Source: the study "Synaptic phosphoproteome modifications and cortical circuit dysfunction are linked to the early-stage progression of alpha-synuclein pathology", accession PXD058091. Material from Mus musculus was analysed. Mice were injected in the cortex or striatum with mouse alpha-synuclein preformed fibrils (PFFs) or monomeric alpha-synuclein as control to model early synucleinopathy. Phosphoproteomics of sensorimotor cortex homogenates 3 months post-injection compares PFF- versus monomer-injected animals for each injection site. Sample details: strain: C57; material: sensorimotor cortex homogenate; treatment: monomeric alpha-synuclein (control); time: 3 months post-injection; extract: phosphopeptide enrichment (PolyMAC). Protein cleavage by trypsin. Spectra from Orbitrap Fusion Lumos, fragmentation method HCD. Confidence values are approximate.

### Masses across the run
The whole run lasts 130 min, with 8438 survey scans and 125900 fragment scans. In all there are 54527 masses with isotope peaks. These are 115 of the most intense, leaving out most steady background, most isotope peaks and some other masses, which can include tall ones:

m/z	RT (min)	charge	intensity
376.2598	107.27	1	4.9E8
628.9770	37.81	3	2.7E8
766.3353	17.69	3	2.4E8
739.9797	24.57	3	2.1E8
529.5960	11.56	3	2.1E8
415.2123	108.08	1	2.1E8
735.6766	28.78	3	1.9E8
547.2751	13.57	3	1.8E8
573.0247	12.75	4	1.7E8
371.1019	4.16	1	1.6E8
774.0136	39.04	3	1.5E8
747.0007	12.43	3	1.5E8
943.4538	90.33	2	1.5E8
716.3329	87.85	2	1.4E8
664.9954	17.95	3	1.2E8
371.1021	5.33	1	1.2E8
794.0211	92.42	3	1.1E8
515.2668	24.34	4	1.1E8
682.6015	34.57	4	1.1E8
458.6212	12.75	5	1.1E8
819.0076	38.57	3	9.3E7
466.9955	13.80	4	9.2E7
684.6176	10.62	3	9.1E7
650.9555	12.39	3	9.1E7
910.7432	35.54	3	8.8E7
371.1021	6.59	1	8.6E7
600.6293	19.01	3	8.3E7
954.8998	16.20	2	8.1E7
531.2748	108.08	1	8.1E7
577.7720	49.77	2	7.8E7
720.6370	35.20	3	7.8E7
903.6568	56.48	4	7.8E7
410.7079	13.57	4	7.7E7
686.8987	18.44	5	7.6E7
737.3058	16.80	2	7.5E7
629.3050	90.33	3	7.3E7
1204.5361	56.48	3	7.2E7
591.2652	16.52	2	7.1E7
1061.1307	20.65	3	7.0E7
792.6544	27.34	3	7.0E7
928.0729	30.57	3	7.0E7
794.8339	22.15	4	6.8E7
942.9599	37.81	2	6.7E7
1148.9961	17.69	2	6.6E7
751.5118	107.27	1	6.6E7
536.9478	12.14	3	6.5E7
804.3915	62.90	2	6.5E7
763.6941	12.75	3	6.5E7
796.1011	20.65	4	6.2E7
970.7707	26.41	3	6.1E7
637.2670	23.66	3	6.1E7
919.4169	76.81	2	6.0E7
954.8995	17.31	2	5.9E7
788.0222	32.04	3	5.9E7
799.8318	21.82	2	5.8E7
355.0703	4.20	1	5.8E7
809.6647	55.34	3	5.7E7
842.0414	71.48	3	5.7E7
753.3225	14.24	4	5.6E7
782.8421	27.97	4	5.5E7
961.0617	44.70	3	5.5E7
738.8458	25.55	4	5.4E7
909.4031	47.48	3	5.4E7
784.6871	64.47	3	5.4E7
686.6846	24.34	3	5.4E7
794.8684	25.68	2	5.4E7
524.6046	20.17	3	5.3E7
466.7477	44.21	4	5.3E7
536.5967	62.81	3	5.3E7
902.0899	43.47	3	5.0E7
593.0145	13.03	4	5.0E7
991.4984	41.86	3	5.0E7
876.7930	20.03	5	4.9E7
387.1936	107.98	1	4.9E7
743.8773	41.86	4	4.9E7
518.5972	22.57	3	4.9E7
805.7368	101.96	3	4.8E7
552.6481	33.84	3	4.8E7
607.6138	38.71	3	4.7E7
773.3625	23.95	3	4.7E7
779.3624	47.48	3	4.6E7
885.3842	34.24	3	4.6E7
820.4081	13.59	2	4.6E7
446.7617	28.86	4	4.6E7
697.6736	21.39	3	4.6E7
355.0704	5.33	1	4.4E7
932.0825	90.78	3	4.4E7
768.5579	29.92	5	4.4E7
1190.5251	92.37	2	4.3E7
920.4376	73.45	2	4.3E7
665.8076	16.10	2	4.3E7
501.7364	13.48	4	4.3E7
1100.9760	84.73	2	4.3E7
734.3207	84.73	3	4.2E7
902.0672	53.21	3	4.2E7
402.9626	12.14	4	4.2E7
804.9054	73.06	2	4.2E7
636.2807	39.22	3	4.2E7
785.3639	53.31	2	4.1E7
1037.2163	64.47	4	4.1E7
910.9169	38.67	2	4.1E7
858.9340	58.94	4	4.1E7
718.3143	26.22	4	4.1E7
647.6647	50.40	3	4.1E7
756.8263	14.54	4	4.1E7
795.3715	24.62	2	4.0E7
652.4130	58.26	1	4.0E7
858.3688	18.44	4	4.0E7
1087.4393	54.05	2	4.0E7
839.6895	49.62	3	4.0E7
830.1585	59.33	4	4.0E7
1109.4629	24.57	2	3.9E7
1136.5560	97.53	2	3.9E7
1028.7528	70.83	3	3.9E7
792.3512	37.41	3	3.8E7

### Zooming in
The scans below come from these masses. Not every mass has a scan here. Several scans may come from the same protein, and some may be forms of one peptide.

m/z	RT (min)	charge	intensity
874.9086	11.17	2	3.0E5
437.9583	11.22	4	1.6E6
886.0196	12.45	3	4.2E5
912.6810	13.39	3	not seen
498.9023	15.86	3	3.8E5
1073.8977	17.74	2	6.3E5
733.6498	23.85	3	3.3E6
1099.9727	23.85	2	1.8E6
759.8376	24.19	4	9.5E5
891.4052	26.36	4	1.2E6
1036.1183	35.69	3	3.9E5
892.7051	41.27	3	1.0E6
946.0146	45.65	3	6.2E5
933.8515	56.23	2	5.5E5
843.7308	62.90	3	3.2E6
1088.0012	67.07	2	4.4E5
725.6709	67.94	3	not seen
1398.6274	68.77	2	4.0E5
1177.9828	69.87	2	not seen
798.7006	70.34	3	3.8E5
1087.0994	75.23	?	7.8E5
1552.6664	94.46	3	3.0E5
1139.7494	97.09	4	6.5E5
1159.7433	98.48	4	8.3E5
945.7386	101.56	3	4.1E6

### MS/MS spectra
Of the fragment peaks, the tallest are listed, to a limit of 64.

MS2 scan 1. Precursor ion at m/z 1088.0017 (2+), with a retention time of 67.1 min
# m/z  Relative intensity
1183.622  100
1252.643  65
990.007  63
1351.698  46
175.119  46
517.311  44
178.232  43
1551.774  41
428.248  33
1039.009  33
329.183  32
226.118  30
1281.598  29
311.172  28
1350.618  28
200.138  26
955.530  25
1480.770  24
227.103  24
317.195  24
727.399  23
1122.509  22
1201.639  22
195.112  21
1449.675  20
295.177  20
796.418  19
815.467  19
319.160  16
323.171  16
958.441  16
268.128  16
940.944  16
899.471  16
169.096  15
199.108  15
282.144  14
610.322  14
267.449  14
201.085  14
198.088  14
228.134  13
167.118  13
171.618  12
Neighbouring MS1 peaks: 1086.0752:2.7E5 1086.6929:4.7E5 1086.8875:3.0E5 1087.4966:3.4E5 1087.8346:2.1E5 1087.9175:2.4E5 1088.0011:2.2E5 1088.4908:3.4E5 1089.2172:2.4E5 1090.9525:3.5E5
Peptide matches:
1. AKEVAEVS[Phospho]PMS[Phospho]AANISIAAR, 99%
Labelled peaks: 175.119 is y1, 317.195 is y3, 517.311 is y5, 815.467 is y8, 1281.598 is y12, 200.138 is b2, 329.183 is b3, 428.248 is b4, 727.399 is b7, 1122.509 is b10, 955.530 is y10-H3PO4, 1183.622 is y12-H3PO4, 1350.618 is y13-H3PO4, 1449.675 is y14-H3PO4, 311.172 is b3-H2O, 610.322 is b6-H2O, 796.418 is b8-H3PO4, 1039.009 is prec-H3PO4²⁺, 201.085 is internal AE, 228.134 is internal NI

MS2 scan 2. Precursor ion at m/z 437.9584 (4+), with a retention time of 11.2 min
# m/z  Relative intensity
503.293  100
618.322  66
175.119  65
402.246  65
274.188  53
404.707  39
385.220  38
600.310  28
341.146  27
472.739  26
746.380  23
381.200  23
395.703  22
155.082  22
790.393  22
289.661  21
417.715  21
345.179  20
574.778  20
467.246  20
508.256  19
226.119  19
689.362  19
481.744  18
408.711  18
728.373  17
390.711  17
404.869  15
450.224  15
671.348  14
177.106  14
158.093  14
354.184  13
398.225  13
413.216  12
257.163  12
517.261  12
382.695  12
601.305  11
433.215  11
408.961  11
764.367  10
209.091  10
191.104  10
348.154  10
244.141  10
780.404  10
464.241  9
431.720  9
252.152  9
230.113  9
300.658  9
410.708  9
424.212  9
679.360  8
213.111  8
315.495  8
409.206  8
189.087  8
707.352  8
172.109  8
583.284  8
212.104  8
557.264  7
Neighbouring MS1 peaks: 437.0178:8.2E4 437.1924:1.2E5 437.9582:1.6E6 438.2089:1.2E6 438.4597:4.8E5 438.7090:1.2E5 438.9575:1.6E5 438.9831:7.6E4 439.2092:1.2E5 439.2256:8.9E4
Peptide matches:
1. RSHS[Phospho]KETPGADTQVR, 85%
2. RSHSKET[Phospho]PGADTQVR, 10%
Labelled peaks (best match): 175.119 is y1, 274.188 is y2, 402.246 is y3, 503.293 is y4, 252.152 is y4²⁺, 618.322 is y5, 689.362 is y6, 345.179 is y6²⁺, 746.380 is y7, 472.739 is y9²⁺, 601.305 is y11²⁺, 244.141 is b2, 381.200 is b3, 191.104 is b3²⁺, 158.093 is y1-NH3, 257.163 is y2-NH3, 385.220 is y3-NH3, 600.310 is y5-H2O, 300.658 is y5-H2O²⁺, 671.348 is y6-H2O, 728.373 is y7-H2O, 413.216 is y8-H2O²⁺, 450.224 is b4-H3PO4, 289.661 is b5-H3PO4²⁺, 707.352 is b6-H3PO4, 354.184 is b6-H3PO4²⁺, 404.707 is b7-H3PO4²⁺, 481.744 is b9-H3PO4²⁺, 517.261 is b10-H3PO4²⁺, 574.778 is b11-H3PO4²⁺, 155.082 is internal PG, 212.104 is internal TQ-H2O, 226.119 is internal PGA, 230.113 is internal TQ, 341.146 is internal PGAD

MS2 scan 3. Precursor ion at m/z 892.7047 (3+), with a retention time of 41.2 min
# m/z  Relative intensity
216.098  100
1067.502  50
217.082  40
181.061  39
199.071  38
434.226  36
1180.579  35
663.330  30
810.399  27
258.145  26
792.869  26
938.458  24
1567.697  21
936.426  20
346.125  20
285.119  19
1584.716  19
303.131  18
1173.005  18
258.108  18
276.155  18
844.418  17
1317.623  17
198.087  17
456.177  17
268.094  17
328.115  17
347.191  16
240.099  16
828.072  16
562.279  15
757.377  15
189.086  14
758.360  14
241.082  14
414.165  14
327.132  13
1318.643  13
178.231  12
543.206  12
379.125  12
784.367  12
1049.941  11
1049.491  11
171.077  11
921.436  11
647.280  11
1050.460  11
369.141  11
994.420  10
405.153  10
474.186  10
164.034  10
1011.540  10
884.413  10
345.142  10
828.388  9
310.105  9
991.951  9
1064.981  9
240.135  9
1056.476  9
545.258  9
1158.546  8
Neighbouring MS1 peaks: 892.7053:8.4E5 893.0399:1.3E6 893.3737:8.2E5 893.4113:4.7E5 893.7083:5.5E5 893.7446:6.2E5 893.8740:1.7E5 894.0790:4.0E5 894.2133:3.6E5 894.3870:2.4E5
Peptide matches:
1. SQSEEQSEASS[Phospho]EHLEQFTQSAEK, 75%
2. SQSEEQSEAS[Phospho]SEHLEQFTQSAEK, 15%
3. SQSEEQS[Phospho]EASSEHLEQFTQSAEK, 10%
Labelled peaks (best match): 276.155 is y2, 347.191 is y3, 434.226 is y4, 562.279 is y5, 663.330 is y6, 810.399 is y7, 938.458 is y8, 1067.502 is y9, 1180.579 is y10, 1317.623 is y11, 994.420 is y17²⁺, 216.098 is b2, 303.131 is b3, 258.145 is y2-H2O, 545.258 is y5-NH3, 921.436 is y8-NH3, 1049.491 is y9-H2O, 1050.460 is y9-NH3, 758.360 is y13-H3PO4²⁺, 1049.941 is y18-NH3²⁺, 198.087 is b2-H2O, 199.071 is b2-NH3, 285.119 is b3-H2O, 414.165 is b4-H2O, 543.206 is b5-H2O, 189.086 is internal SE-CO, 217.082 is internal SE, 240.099 is internal EQ-H2O, 258.108 is internal EQ, 327.132 is internal QSE-H2O, 328.115 is internal SEE-H2O, 345.142 is internal QSE, 346.125 is internal SEE, 474.186 is internal QSEE

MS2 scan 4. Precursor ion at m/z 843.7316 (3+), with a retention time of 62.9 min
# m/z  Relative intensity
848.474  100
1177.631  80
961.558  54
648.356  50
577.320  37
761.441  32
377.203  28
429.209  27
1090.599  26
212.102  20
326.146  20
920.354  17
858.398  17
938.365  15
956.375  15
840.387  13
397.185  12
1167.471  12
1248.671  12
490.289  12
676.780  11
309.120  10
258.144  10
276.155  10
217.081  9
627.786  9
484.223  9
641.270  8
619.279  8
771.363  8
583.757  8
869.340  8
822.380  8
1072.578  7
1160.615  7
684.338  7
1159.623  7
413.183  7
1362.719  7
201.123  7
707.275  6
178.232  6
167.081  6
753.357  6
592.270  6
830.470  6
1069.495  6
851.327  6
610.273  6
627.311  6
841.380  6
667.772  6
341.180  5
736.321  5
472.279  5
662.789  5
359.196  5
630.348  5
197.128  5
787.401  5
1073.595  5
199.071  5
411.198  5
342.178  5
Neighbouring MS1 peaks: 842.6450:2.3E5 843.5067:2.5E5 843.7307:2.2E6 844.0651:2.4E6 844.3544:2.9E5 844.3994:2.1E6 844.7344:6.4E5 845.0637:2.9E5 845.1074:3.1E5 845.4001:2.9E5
Peptide matches:
1. SSKGS[Phospho]PTGSSPNNASELSLASLTEK, 70%
2. SS[Phospho]KGSPTGSSPNNASELSLASLTEK, 25%
Labelled peaks (best match): 276.155 is y2, 377.203 is y3, 490.289 is y4, 577.320 is y5, 648.356 is y6, 761.441 is y7, 848.474 is y8, 961.558 is y9, 1090.599 is y10, 1177.631 is y11, 1248.671 is y12, 1362.719 is y13, 787.401 is y15²⁺, 869.340 is b9, 956.375 is b10, 1167.471 is b12, 676.780 is b14²⁺, 258.144 is y2-H2O, 359.196 is y3-H2O, 472.279 is y4-H2O, 630.348 is y6-H2O, 830.470 is y8-H2O, 1159.623 is y11-H2O, 1160.615 is y11-NH3, 342.178 is b4-H2O, 429.209 is b5-H3PO4, 627.311 is b7-H3PO4, 707.275 is b7-H2O, 684.338 is b8-H3PO4, 771.363 is b9-H3PO4, 851.327 is b9-H2O, 858.398 is b10-H3PO4, 938.365 is b10-H2O, 1069.495 is b12-H3PO4, 592.270 is b13-H3PO4²⁺, 627.786 is b14-H3PO4²⁺, 667.772 is b14-H2O²⁺, 199.071 is internal SE-H2O, 201.123 is internal LS, 212.102 is internal PN, 217.081 is internal SE, 326.146 is internal PNN, 397.185 is internal PNNA

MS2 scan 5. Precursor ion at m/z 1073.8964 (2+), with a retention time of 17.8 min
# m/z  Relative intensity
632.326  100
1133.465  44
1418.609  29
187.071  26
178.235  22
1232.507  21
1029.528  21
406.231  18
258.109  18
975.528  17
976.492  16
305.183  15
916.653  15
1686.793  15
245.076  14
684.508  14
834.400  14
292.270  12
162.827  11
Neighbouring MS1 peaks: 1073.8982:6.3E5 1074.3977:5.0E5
Peptide matches:
1. AGEEDEGEVDS[Phospho]DSDPETSAK, 75%
2. AGEEDEGEVDSDS[Phospho]DPETSAK, 15%
Labelled peaks (best match): 305.183 is y3, 406.231 is y4, 632.326 is y6, 258.109 is b3, 1133.465 is y11-H3PO4, 187.071 is internal GE, 245.076 is internal ED

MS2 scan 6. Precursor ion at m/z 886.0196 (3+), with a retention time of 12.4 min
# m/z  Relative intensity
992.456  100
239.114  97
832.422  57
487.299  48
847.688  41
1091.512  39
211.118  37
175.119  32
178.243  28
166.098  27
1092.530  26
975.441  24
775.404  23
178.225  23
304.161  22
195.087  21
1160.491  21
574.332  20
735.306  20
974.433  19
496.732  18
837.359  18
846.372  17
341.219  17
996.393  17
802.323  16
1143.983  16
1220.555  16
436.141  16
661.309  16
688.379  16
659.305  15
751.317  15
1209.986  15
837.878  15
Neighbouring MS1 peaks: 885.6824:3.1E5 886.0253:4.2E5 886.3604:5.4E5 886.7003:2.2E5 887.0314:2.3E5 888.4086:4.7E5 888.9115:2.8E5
Peptide matches:
1. HTPNTSDNEGS[Phospho]DTEVC[Carbamidomethyl]GSNSPSKR, 70%
2. HTPNTS[Phospho]DNEGSDTEVC[Carbamidomethyl]GSNSPSKR, 10%
3. HTPNT[Phospho]SDNEGSDTEVC[Carbamidomethyl]GSNSPSKR, 5%
Labelled peaks (best match): 175.119 is y1, 487.299 is y4, 574.332 is y5, 688.379 is y6, 775.404 is y7, 832.422 is y8, 992.456 is y9, 496.732 is y9²⁺, 1091.512 is y10, 1220.555 is y11, 661.309 is y12²⁺, 802.323 is y14²⁺, 239.114 is b2, 996.393 is b9, 974.433 is y9-H2O, 975.441 is y9-NH3, 846.372 is y16-H3PO4²⁺, 1160.491 is y22-H3PO4²⁺, 735.306 is b7-H2O, 211.118 is a2

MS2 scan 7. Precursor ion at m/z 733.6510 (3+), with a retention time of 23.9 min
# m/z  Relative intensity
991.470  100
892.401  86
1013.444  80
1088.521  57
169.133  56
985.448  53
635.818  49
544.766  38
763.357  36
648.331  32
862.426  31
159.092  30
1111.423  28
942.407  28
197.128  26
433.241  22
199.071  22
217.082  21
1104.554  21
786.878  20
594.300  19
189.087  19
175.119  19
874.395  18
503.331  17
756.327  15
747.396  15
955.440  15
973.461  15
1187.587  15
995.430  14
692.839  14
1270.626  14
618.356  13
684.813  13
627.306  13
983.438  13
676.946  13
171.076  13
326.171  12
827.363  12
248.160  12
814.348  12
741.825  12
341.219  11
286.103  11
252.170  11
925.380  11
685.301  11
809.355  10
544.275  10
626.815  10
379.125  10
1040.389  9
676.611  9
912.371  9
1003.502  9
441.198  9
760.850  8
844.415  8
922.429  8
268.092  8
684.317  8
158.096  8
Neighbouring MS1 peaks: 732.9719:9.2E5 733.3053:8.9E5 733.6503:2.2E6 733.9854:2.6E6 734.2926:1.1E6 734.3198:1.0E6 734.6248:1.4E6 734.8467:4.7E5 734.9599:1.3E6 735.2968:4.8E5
Peptide matches:
1. WAS[Phospho]SREDAGAPVEDSQGQTK, 50%
2. WASS[Phospho]REDAGAPVEDSQGQTK, 50%
Labelled peaks (best match): 248.160 is y2, 433.241 is y4, 648.331 is y6, 763.357 is y7, 892.401 is y8, 991.470 is y9, 1088.521 is y10, 544.766 is y10²⁺, 1040.389 is b9, 1111.423 is b10, 912.371 is b17²⁺, 544.275 is y5-NH3, 874.395 is y8-H2O, 973.461 is y9-H2O, 922.429 is y18-H3PO4²⁺, 814.348 is b7-H3PO4, 942.407 is b9-H3PO4, 1013.444 is b10-H3PO4, 169.133 is internal PV-CO, 197.128 is internal PV, 326.171 is internal PVE, 441.198 is internal PVED, 159.092 is immonium W

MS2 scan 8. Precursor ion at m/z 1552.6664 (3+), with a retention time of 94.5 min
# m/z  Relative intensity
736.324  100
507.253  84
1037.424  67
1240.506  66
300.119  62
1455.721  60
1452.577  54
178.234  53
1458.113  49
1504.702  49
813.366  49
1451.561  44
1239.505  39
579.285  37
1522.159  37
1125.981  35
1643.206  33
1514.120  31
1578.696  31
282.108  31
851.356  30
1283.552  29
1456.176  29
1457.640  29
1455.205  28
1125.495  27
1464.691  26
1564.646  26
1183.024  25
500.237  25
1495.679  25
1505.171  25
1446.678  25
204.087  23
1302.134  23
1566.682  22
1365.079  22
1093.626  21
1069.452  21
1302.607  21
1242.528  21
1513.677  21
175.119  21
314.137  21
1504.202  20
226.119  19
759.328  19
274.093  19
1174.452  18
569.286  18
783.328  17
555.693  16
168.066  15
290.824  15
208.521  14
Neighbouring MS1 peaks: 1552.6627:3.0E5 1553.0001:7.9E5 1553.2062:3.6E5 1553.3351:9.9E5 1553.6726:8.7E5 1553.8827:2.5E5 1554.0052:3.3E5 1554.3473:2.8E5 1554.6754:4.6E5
Peptide matches:
1. [Acetyl]-SSTLS[Phospho]PTDFDSLEIQGQYSDINNRWDLPDSDWDNDSSSAR, 40%
2. [Acetyl]-S[Phospho]STLSPTDFDSLEIQGQYSDINNRWDLPDSDWDNDSSSAR, 30%
3. [Acetyl]-SST[Phospho]LSPTDFDSLEIQGQYSDINNRWDLPDSDWDNDSSSAR, 5%
4. [Acetyl]-SS[Phospho]TLSPTDFDSLEIQGQYSDINNRWDLPDSDWDNDSSSAR, 5%
Labelled peaks (best match): 175.119 is y1, 507.253 is y5, 736.324 is y7, 851.356 is y8, 1037.424 is y9, 1239.505 is y11, 1451.561 is y13, 1564.646 is y14, 1125.495 is y19²⁺, 300.119 is b3-H2O, 500.237 is b5-H3PO4, 813.366 is b8-H3PO4, 1643.206 is b28-NH3²⁺, 314.137 is internal PTD

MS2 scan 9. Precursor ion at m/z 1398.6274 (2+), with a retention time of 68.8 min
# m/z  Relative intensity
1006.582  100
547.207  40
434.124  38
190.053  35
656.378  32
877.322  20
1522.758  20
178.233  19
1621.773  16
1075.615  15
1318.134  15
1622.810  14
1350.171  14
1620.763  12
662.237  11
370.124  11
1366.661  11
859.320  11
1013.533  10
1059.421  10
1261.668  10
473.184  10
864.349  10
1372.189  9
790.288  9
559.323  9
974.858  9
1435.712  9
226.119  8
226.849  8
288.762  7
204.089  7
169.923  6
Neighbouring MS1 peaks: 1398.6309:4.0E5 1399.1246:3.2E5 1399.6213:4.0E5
Peptide matches:
1. [Acetyl]-M[Oxidation]EDIDQSSLVSSSADS[Phospho]PPRPPPAFK, 99%
Labelled peaks: 559.323 is y5, 656.378 is y6, 1006.582 is y9, 190.053 is b1, 434.124 is b3, 547.207 is b4, 662.237 is b5, 790.288 is b6, 877.322 is b7, 1075.615 is y10-H3PO4, 1261.668 is y12-H3PO4, 1522.758 is y15-H3PO4, 370.124 is b3-CH4SO, 859.320 is b7-H2O, 1059.421 is b9-H2O

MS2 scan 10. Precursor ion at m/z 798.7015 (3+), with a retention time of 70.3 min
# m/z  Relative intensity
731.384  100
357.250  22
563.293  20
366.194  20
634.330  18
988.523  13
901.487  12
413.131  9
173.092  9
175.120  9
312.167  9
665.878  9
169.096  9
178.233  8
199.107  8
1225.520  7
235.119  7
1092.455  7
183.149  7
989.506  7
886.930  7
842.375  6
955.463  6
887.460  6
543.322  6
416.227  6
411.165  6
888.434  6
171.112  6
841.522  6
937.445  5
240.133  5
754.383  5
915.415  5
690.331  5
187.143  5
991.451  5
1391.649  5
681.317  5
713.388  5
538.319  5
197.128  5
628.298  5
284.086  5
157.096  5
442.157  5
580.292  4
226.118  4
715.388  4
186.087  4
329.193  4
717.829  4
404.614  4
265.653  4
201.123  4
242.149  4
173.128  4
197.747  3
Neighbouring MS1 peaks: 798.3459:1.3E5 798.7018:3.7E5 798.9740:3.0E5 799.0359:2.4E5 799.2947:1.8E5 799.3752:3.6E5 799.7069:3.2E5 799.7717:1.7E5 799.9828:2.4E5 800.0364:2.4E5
Peptide matches:
1. TANSS[Phospho]PVHFAEGQSGLPAFSPGR, 70%
2. TANS[Phospho]SPVHFAEGQSGLPAFSPGR, 20%
Labelled peaks (best match): 175.120 is y1, 329.193 is y3, 416.227 is y4, 563.293 is y5, 634.330 is y6, 731.384 is y7, 366.194 is y7²⁺, 901.487 is y9, 988.523 is y10, 173.092 is b2, 1092.455 is b10, 312.167 is y3-NH3, 169.096 is internal PA, 171.112 is internal GL, 186.087 is internal AN, 197.128 is internal PV

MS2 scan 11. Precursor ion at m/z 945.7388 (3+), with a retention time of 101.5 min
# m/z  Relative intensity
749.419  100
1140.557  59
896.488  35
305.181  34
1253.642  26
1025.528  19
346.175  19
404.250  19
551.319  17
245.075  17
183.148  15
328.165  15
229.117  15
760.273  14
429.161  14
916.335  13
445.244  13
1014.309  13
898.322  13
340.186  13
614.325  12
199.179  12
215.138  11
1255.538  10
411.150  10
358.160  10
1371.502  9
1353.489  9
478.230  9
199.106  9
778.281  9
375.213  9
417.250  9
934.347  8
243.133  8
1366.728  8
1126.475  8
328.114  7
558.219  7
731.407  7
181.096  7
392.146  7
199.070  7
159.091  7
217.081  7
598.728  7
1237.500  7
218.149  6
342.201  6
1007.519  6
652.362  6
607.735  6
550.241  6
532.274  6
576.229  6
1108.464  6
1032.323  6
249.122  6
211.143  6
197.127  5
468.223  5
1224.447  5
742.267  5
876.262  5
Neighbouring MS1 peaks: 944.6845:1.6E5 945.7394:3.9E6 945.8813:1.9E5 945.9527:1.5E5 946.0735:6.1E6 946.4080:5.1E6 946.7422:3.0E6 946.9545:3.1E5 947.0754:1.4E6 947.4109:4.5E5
Peptide matches:
1. ESETFS[Phospho]DSS[Phospho]PIEIIDEFPTFVSAK, 35%
2. ESET[Phospho]FSDSS[Phospho]PIEIIDEFPTFVSAK, 20%
3. ESETFSDS[Phospho]S[Phospho]PIEIIDEFPTFVSAK, 20%
4. ESETFS[Phospho]DS[Phospho]SPIEIIDEFPTFVSAK, 10%
Labelled peaks (best match): 218.149 is y2, 305.181 is y3, 404.250 is y4, 551.319 is y5, 652.362 is y6, 749.419 is y7, 375.213 is y7²⁺, 896.488 is y8, 1025.528 is y9, 1140.557 is y10, 1253.642 is y11, 1366.728 is y12, 217.081 is b2, 876.262 is b7, 731.407 is y7-H2O, 1007.519 is y9-H2O, 199.070 is b2-H2O, 328.114 is b3-H2O, 429.161 is b4-H2O, 576.229 is b5-H2O, 778.281 is b7-H3PO4, 1032.323 is b9-H3PO4, 1371.502 is b12-H3PO4, 181.096 is internal PT-H2O, 183.148 is internal PI-CO, 199.106 is internal PT, 211.143 is internal PI, 215.138 is internal IE-CO, 229.117 is internal ID, 243.133 is internal IE, 245.075 is internal DE, 249.122 is internal TF, 328.165 is internal FPT-H2O, 340.186 is internal PIE, 342.201 is internal IID, 346.175 is internal FPT, 358.160 is internal IDE, 392.146 is internal DEF, 445.244 is internal PTFV, 532.274 is internal PTFVS

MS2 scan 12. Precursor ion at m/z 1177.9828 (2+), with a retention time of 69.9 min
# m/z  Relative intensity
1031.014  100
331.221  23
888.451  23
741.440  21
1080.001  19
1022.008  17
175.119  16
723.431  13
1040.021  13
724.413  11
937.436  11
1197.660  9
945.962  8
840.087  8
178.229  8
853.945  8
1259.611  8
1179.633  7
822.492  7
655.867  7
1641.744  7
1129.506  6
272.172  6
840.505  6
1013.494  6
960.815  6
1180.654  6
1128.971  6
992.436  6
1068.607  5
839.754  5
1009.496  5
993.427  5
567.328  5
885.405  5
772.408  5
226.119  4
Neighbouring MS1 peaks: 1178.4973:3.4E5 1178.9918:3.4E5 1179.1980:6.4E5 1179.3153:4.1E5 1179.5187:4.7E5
Peptide matches:
1. AVDS[Phospho]S[Phospho]S[Phospho]EEIEVEVPVVDRR, 80%
Labelled peaks: 175.119 is y1, 331.221 is y2, 741.440 is y6, 840.505 is y7, 1068.607 is y9, 1197.660 is y10, 655.867 is y11²⁺, 723.431 is y6-H2O, 724.413 is y6-NH3, 822.492 is y7-H2O, 1179.633 is y10-H2O, 567.328 is internal PVVDR

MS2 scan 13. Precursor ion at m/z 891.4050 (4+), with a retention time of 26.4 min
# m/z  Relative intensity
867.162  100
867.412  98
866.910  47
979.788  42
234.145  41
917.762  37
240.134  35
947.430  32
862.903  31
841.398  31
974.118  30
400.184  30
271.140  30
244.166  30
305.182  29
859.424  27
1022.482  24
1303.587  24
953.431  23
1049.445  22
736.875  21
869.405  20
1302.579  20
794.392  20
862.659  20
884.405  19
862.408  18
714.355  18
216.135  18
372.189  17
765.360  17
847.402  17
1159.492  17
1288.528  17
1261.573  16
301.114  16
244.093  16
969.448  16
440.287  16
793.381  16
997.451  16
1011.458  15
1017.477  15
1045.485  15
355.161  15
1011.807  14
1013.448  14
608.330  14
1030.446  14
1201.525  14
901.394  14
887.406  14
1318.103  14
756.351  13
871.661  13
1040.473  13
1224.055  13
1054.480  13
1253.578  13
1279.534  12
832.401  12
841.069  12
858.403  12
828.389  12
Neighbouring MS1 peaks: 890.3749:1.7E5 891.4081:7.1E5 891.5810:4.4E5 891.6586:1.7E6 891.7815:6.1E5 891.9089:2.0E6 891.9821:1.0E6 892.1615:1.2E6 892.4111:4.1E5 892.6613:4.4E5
Peptide matches:
1. VGNEKWTEGGGHS[Phospho]REGVDDQESLRPSNQQASK, 50%
2. VGNEKWT[Phospho]EGGGHSREGVDDQESLRPSNQQASK, 40%
Labelled peaks (best match): 234.145 is y2, 305.182 is y3, 859.424 is y8, 608.330 is y11²⁺, 736.875 is y13²⁺, 794.392 is y14²⁺, 271.140 is b3, 400.184 is b4, 714.355 is b6, 216.135 is y2-H2O, 1040.473 is b10-H2O, 1303.587 is b24-H3PO4²⁺, 372.189 is a4, 866.910 is prec-H3PO4⁴⁺, 244.093 is internal EGG, 301.114 is internal GNE, 867.162 is prec-H3PO4⁴⁺ isotope, 867.412 is prec-H3PO4⁴⁺ 2nd isotope

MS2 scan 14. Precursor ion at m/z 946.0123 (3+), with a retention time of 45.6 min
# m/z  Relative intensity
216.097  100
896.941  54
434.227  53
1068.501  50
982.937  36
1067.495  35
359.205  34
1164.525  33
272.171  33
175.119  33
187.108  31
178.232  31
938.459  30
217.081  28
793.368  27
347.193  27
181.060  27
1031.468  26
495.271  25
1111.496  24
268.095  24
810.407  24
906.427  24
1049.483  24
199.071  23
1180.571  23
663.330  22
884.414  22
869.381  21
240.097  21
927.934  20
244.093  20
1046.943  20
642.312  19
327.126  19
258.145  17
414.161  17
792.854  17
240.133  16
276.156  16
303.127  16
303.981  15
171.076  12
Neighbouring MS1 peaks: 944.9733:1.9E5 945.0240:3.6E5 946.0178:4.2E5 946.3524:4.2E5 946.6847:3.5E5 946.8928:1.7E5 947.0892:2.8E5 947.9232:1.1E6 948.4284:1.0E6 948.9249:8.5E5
Peptide matches:
1. SQSEEQS[Phospho]EAS[Phospho]S[Phospho]EHLEQFTQSAEK, 45%
2. SQS[Phospho]EEQS[Phospho]EASS[Phospho]EHLEQFTQSAEK, 15%
3. SQS[Phospho]EEQS[Phospho]EAS[Phospho]SEHLEQFTQSAEK, 15%
4. SQS[Phospho]EEQSEAS[Phospho]S[Phospho]EHLEQFTQSAEK, 10%
Labelled peaks (best match): 276.156 is y2, 347.193 is y3, 434.227 is y4, 663.330 is y6, 810.407 is y7, 938.459 is y8, 1067.495 is y9, 1180.571 is y10, 216.097 is b2, 303.127 is b3, 258.145 is y2-H2O, 793.368 is y7-NH3, 1049.483 is y9-H2O, 199.071 is b2-NH3, 414.161 is b4-H2O

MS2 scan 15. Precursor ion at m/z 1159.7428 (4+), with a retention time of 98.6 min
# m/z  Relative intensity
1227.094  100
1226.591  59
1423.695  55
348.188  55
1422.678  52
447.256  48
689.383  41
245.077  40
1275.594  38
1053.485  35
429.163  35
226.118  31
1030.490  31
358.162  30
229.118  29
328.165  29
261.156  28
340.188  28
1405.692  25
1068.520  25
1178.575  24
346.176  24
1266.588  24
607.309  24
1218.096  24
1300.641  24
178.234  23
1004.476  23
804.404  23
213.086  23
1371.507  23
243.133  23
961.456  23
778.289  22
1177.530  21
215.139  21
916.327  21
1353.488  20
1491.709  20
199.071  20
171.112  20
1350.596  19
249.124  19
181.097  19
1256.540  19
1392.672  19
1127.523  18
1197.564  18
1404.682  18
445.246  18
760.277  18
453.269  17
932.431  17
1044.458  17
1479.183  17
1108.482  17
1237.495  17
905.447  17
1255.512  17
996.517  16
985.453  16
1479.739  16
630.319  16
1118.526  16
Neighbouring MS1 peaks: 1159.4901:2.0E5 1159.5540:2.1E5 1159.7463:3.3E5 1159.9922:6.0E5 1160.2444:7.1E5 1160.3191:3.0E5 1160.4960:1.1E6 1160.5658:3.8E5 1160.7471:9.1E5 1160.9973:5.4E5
Peptide matches:
1. ES[Phospho]ETFSDSS[Phospho]PIEIIDEFPTFVS[Phospho]AKDDSPKEYTDLEVSNK, 45%
2. ESET[Phospho]FSDSS[Phospho]PIEIIDEFPTFVS[Phospho]AKDDSPKEYTDLEVSNK, 20%
3. ES[Phospho]ETFSDS[Phospho]SPIEIIDEFPTFVS[Phospho]AKDDSPKEYTDLEVSNK, 10%
Labelled peaks (best match): 261.156 is y2, 348.188 is y3, 447.256 is y4, 689.383 is y6, 804.404 is y7, 1068.520 is y9, 1197.564 is y10, 1275.594 is y22²⁺, 1405.692 is y12-NH3, 961.456 is y17-NH3²⁺, 1004.476 is y18-H3PO4²⁺, 1044.458 is y18-H2O²⁺, 1226.591 is y22-H3PO4²⁺, 1266.588 is y22-H2O²⁺, 199.071 is b2-H3PO4, 429.163 is b4-H3PO4, 778.289 is b7-H3PO4, 1371.507 is b12-H3PO4, 328.165 is internal FPT-H2O, 340.188 is internal PIE, 346.176 is internal FPT, 358.162 is internal IDE, 445.246 is internal PTFV, 453.269 is internal PIEI, 1227.094 is y22-H3PO4²⁺ isotope

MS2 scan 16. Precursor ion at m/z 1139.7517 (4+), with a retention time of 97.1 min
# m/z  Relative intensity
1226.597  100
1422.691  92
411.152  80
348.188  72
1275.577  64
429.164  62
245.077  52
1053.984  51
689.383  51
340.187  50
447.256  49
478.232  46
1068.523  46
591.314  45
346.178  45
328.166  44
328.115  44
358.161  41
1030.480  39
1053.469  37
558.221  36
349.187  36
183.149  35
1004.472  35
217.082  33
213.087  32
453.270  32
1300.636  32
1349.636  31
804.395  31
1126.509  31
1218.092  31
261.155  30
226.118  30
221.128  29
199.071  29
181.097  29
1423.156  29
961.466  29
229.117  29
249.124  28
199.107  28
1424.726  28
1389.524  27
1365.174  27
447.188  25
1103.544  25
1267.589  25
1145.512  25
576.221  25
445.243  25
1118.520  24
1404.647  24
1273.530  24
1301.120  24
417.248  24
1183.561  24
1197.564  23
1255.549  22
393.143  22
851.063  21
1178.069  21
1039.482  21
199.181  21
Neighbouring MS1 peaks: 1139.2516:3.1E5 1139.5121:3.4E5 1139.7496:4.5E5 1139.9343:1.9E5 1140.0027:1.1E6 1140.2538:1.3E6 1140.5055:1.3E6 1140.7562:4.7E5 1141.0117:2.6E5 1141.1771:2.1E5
Peptide matches:
1. ESETFSDSS[Phospho]PIEIIDEFPTFVSAKDDS[Phospho]PKEYTDLEVSNK, 60%
2. ESETFSDS[Phospho]SPIEIIDEFPTFVSAKDDS[Phospho]PKEYTDLEVSNK, 10%
3. ESETFSDSS[Phospho]PIEIIDEFPTFVS[Phospho]AKDDSPKEYTDLEVSNK, 5%
Labelled peaks (best match): 261.155 is y2, 348.188 is y3, 447.256 is y4, 689.383 is y6, 1068.523 is y9, 1197.564 is y10, 1053.469 is y18²⁺, 1275.577 is y22²⁺, 217.082 is b2, 1389.524 is b12, 1004.472 is y18-H3PO4²⁺, 1178.069 is y21-H3PO4²⁺, 1226.597 is y22-H3PO4²⁺, 1404.647 is y24-H2O²⁺, 199.071 is b2-H2O, 328.115 is b3-H2O, 429.164 is b4-H2O, 328.166 is internal FPT-H2O, 340.187 is internal PIE, 346.178 is internal FPT, 358.161 is internal IDE, 445.243 is internal PTFV, 453.270 is internal PIEI

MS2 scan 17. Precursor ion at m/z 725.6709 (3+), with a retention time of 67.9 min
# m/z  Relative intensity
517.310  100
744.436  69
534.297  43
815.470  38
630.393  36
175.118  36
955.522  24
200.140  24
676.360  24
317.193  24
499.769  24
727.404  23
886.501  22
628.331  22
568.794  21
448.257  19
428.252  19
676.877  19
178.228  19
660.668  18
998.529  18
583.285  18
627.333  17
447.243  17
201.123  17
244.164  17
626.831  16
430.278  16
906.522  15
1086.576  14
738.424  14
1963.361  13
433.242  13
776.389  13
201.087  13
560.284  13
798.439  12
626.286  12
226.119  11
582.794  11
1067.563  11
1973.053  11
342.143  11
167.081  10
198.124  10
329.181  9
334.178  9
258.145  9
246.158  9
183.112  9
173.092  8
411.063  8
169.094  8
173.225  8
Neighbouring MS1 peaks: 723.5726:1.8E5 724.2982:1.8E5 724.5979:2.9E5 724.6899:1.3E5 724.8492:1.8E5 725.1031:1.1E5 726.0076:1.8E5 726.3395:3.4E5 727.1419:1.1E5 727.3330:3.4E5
Same neutral mass as scan 1, in a different charge state. Recurring here: scan 1's b2, b3, b4, b7, y1, y3, y5 and y8.
Peptide matches:
1. AKEVAEVS[Phospho]PMS[Phospho]AANISIAAR, 99%
Labelled peaks: 175.118 is y1, 246.158 is y2, 317.193 is y3, 430.278 is y4, 517.310 is y5, 630.393 is y6, 744.436 is y7, 815.470 is y8, 886.501 is y9, 200.140 is b2, 329.181 is b3, 428.252 is b4, 628.331 is b6, 727.404 is b7, 798.439 is y8-NH3, 955.522 is y10-H3PO4, 1086.576 is y11-H3PO4, 183.112 is b2-NH3, 447.243 is b9-H3PO4²⁺, 173.092 is internal AE-CO, 201.087 is internal AE, 201.123 is internal IS, 258.145 is internal KE

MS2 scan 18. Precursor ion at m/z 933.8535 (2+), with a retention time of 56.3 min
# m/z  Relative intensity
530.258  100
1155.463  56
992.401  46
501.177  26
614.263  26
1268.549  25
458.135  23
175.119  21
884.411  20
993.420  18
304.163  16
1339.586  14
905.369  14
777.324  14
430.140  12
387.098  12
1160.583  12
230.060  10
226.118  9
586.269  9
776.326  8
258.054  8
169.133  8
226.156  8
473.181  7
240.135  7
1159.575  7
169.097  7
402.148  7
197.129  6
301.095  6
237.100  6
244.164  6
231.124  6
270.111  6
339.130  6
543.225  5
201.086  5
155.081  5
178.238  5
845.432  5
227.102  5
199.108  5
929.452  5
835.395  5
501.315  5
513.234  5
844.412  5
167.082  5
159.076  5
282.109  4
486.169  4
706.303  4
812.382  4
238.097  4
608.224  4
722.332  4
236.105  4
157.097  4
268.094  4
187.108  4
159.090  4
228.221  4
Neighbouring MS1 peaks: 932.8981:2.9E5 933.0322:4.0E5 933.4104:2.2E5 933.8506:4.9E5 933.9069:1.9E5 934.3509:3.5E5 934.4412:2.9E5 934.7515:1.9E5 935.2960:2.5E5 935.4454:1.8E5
Peptide matches:
1. AS[Phospho]C[Carbamidomethyl]EALYSEMDPEER, 99%
Labelled peaks: 175.119 is y1, 304.163 is y2, 530.258 is y4, 776.326 is y6, 905.369 is y7, 992.401 is y8, 1155.463 is y9, 1268.549 is y10, 1339.586 is y11, 513.234 is y4-NH3, 301.095 is b3-H3PO4, 430.140 is b4-H3PO4, 501.177 is b5-H3PO4, 614.263 is b6-H3PO4, 777.324 is b7-H3PO4, 199.108 is internal PE-CO, 201.086 is internal EA, 227.102 is internal PE

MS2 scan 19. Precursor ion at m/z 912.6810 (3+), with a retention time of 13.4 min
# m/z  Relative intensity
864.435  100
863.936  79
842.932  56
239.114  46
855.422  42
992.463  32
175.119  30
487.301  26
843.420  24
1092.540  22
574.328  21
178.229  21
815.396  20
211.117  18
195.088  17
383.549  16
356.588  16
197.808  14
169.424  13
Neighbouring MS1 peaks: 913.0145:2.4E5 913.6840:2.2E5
Peptide matches:
1. HTPNTS[Phospho]DNEGS[Phospho]DTEVC[Carbamidomethyl]GSNSPSKR, 15%
2. HTPNTS[Phospho]DNEGSDT[Phospho]EVC[Carbamidomethyl]GSNSPSKR, 10%
3. HTPNTSDNEGS[Phospho]DT[Phospho]EVC[Carbamidomethyl]GSNSPSKR, 5%
4. HTPNT[Phospho]S[Phospho]DNEGSDTEVC[Carbamidomethyl]GSNSPSKR, 5%
Labelled peaks (best match): 175.119 is y1, 487.301 is y4, 574.328 is y5, 992.463 is y9, 239.114 is b2, 815.396 is y8-NH3, 211.117 is a2

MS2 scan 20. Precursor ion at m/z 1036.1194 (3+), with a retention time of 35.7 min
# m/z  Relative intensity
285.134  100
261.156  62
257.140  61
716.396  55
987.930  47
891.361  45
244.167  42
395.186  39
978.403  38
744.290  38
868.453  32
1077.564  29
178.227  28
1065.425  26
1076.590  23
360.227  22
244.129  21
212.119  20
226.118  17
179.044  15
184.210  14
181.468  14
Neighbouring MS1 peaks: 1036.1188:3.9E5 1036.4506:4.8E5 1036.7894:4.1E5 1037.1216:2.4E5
Peptide matches:
1. HFQDSEFSSSQGEDENVAKTS[Phospho]PTASVNK, 65%
2. HFQDSEFSSSQGEDENVAKT[Phospho]SPTASVNK, 10%
3. HFQDSEFSSS[Phospho]QGEDENVAKTSPTASVNK, 10%
Labelled peaks (best match): 261.156 is y2, 360.227 is y3, 716.396 is y7, 285.134 is b2, 744.290 is b6, 891.361 is b7, 978.403 is b8, 1065.425 is b9, 244.129 is y2-NH3, 395.186 is b3-H2O, 257.140 is a2

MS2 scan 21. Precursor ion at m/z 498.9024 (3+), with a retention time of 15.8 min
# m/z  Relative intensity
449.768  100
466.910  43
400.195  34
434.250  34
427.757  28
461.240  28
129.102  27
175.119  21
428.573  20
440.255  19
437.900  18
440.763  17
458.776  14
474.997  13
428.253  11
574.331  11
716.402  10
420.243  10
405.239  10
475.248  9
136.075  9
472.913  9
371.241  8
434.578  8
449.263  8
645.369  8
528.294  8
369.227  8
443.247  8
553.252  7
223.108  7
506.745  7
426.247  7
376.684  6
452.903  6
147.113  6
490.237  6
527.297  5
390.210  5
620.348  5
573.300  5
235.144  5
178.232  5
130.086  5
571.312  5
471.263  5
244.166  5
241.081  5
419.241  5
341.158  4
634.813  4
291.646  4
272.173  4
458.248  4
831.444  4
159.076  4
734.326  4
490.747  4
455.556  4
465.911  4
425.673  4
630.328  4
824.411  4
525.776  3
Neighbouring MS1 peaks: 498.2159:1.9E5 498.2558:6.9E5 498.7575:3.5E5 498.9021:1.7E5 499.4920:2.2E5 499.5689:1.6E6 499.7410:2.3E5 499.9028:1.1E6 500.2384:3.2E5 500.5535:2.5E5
Peptide matches:
1. KSMS[Phospho]HQAAIASQR, 85%
2. KS[Phospho]MSHQAAIASQR, 10%
Labelled peaks (best match): 175.119 is y1, 390.210 is y3, 461.240 is y4, 574.331 is y5, 645.369 is y6, 716.402 is y7, 425.673 is b7²⁺, 553.252 is b10²⁺, 525.776 is y10-H3PO4²⁺, 634.813 is y12-H3PO4²⁺, 341.158 is b6-H3PO4²⁺, 376.684 is b7-H3PO4²⁺

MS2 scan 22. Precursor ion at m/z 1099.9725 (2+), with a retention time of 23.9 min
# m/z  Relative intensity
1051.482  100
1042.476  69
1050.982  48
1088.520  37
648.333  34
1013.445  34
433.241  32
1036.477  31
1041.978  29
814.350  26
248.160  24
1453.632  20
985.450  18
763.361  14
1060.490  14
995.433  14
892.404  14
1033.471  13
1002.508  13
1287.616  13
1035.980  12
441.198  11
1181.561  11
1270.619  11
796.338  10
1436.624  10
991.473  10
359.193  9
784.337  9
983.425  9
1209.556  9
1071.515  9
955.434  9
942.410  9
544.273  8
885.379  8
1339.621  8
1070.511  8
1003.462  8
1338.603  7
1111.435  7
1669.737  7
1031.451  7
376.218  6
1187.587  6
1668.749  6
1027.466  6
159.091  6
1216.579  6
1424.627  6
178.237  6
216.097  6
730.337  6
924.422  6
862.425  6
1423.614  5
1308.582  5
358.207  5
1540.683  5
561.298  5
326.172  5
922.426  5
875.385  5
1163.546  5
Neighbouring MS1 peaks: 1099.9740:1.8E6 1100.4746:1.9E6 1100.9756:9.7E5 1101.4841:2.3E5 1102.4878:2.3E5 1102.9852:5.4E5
Peptide matches:
1. WAS[Phospho]SREDAGAPVEDSQGQTK, 50%
2. WASS[Phospho]REDAGAPVEDSQGQTK, 50%
Labelled peaks (best match): 248.160 is y2, 376.218 is y3, 433.241 is y4, 561.298 is y5, 648.333 is y6, 763.361 is y7, 892.404 is y8, 991.473 is y9, 1088.520 is y10, 1216.579 is y12, 1287.616 is y13, 1111.435 is b10, 358.207 is y3-H2O, 359.193 is y3-NH3, 544.273 is y5-NH3, 875.385 is y8-NH3, 1070.511 is y10-H2O, 922.426 is y18-H3PO4²⁺, 814.350 is b7-H3PO4, 885.379 is b8-H3PO4, 942.410 is b9-H3PO4, 1013.445 is b10-H3PO4, 1209.556 is b12-H3PO4, 1338.603 is b13-H3PO4, 1453.632 is b14-H3PO4, 1540.683 is b15-H3PO4, 1050.982 is prec-H3PO4²⁺, 216.097 is internal SQ, 326.172 is internal PVE, 441.198 is internal PVED, 159.091 is immonium W, 1051.482 is prec-H3PO4²⁺ isotope, 1071.515 is y10-H2O isotope

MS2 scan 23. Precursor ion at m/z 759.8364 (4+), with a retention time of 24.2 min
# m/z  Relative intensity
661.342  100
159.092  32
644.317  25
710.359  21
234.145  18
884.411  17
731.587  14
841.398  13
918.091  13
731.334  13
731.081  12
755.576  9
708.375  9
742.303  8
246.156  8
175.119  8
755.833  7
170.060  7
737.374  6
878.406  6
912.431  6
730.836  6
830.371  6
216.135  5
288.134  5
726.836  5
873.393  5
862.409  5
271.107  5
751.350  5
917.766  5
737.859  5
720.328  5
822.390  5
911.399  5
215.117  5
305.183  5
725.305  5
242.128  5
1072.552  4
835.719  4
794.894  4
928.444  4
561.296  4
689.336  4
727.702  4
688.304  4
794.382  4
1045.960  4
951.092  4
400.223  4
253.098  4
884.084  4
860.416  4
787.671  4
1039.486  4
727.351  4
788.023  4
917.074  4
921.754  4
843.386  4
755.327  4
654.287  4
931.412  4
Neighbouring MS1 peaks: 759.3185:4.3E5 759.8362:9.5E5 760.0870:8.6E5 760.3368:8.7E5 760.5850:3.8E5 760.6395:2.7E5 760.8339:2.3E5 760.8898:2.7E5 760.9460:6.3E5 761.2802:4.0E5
Peptide matches:
1. WTEGGGHSREGVDDQES[Phospho]LRPSN[Deamidated]QQASK, 60%
2. WTEGGGHSREGVDDQES[Phospho]LRPSNQQASK isolated at M+1, 5%
3. WTEGGGHS[Phospho]REGVDDQESLRPSNQQASK isolated at M+1, 5%
4. WTEGGGHSREGVDDQESLRPS[Phospho]NQQASK isolated at M+1, 5%
Labelled peaks (best match): 234.145 is y2, 305.183 is y3, 561.296 is y5, 860.416 is y8, 917.074 is y25³⁺, 288.134 is b2, 725.305 is b7, 742.303 is b14²⁺, 787.671 is b21³⁺, 911.399 is b24³⁺, 216.135 is y2-H2O, 843.386 is y8-NH3, 755.327 is prec-H2O⁴⁺, 755.576 is prec-NH3⁴⁺, 159.092 is immonium W, 755.833 is prec-NH3⁴⁺ isotope

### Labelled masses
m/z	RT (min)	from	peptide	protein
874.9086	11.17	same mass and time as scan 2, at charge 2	RSHS[Phospho]KETPGADTQVR (site uncertain)	Cacna1b
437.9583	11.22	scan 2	RSHS[Phospho]KETPGADTQVR (site uncertain)	Cacna1b
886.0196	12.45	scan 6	HTPNTSDNEGS[Phospho]DTEVC[Carbamidomethyl]GSNSPSKR (site uncertain)	Pdzd8
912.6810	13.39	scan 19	HTPNTS[Phospho]DNEGS[Phospho]DTEVC[Carbamidomethyl]GSNSPSKR (only a guess)	Pdzd8, if the peptide is right
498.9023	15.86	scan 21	KSMS[Phospho]HQAAIASQR (site uncertain)	Vps26b
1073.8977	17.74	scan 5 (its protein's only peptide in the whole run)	AGEEDEGEVDS[Phospho]DSDPETSAK (site uncertain)	Nbas (rests on one peptide)
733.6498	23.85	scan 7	WAS[Phospho]SREDAGAPVEDSQGQTK (site uncertain)	Chgb
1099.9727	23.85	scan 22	WAS[Phospho]SREDAGAPVEDSQGQTK (site uncertain)	Chgb
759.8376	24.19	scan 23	WTEGGGHSREGVDDQES[Phospho]LRPSN[Deamidated]QQASK (uncertain)	Chgb, if the peptide is right
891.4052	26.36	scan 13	VGNEKWTEGGGHS[Phospho]REGVDDQESLRPSNQQASK (site uncertain)	Chgb
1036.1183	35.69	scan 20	HFQDSEFSSSQGEDENVAKTS[Phospho]PTASVNK (site uncertain)	Fam169a
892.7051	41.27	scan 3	SQSEEQSEASS[Phospho]EHLEQFTQSAEK (site uncertain)	Fam169a
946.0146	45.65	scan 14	SQSEEQS[Phospho]EAS[Phospho]S[Phospho]EHLEQFTQSAEK (site uncertain)	Fam169a
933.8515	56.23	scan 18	AS[Phospho]C[Carbamidomethyl]EALYSEMDPEER	Cacna1b
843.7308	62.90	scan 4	SSKGS[Phospho]PTGSSPNNASELSLASLTEK (site uncertain)	Specc1
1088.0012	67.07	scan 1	AKEVAEVS[Phospho]PMS[Phospho]AANISIAAR	Cacna1b
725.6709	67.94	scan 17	AKEVAEVS[Phospho]PMS[Phospho]AANISIAAR	Cacna1b
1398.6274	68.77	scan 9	[Acetyl]-M[Oxidation]EDIDQSSLVSSSADS[Phospho]PPRPPPAFK	Rtn4
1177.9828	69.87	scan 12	AVDS[Phospho]S[Phospho]S[Phospho]EEIEVEVPVVDRR (uncertain)	Fam169a, if the peptide is right
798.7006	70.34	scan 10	TANSS[Phospho]PVHFAEGQSGLPAFSPGR (site uncertain)	Cacna1b
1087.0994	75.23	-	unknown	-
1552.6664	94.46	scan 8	[Acetyl]-SSTLS[Phospho]PTDFDSLEIQGQYSDINNRWDLPDSDWDNDSSSAR (site uncertain)	Sptbn2
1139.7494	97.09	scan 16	ESETFSDSS[Phospho]PIEIIDEFPTFVSAKDDS[Phospho]PKEYTDLEVSNK (uncertain)	Rtn4, if the peptide is right
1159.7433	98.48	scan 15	ES[Phospho]ETFSDSS[Phospho]PIEIIDEFPTFVS[Phospho]AKDDSPKEYTDLEVSNK (only a guess)	Rtn4, if the peptide is right
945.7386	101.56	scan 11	ESETFS[Phospho]DSS[Phospho]PIEIIDEFPTFVSAK (only a guess)	Rtn4, if the peptide is right

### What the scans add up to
- Scans 1, 2, 10, 17 and 18: 4 peptides of Voltage-dependent N-type calcium channel subunit alpha-1B (Cacna1b, O55017). These scans cover residues 738-757, 782-796, 889-903 and 2193-2215 of its 2327 residues.
- Scans 3, 14 and 20: 2 peptides of Soluble lamin-associated protein of 75 kDa (Fam169a, Q5XG69). These scans cover residues 339-366 and 604-626 of its 665 residues. Scan 12 may belong here too.
- Scans 7, 13 and 22: 2 peptides of Secretogranin-1 (Chgb, P16014). These scans cover residues 97-148 of its 677 residues. Scan 23 may belong here too.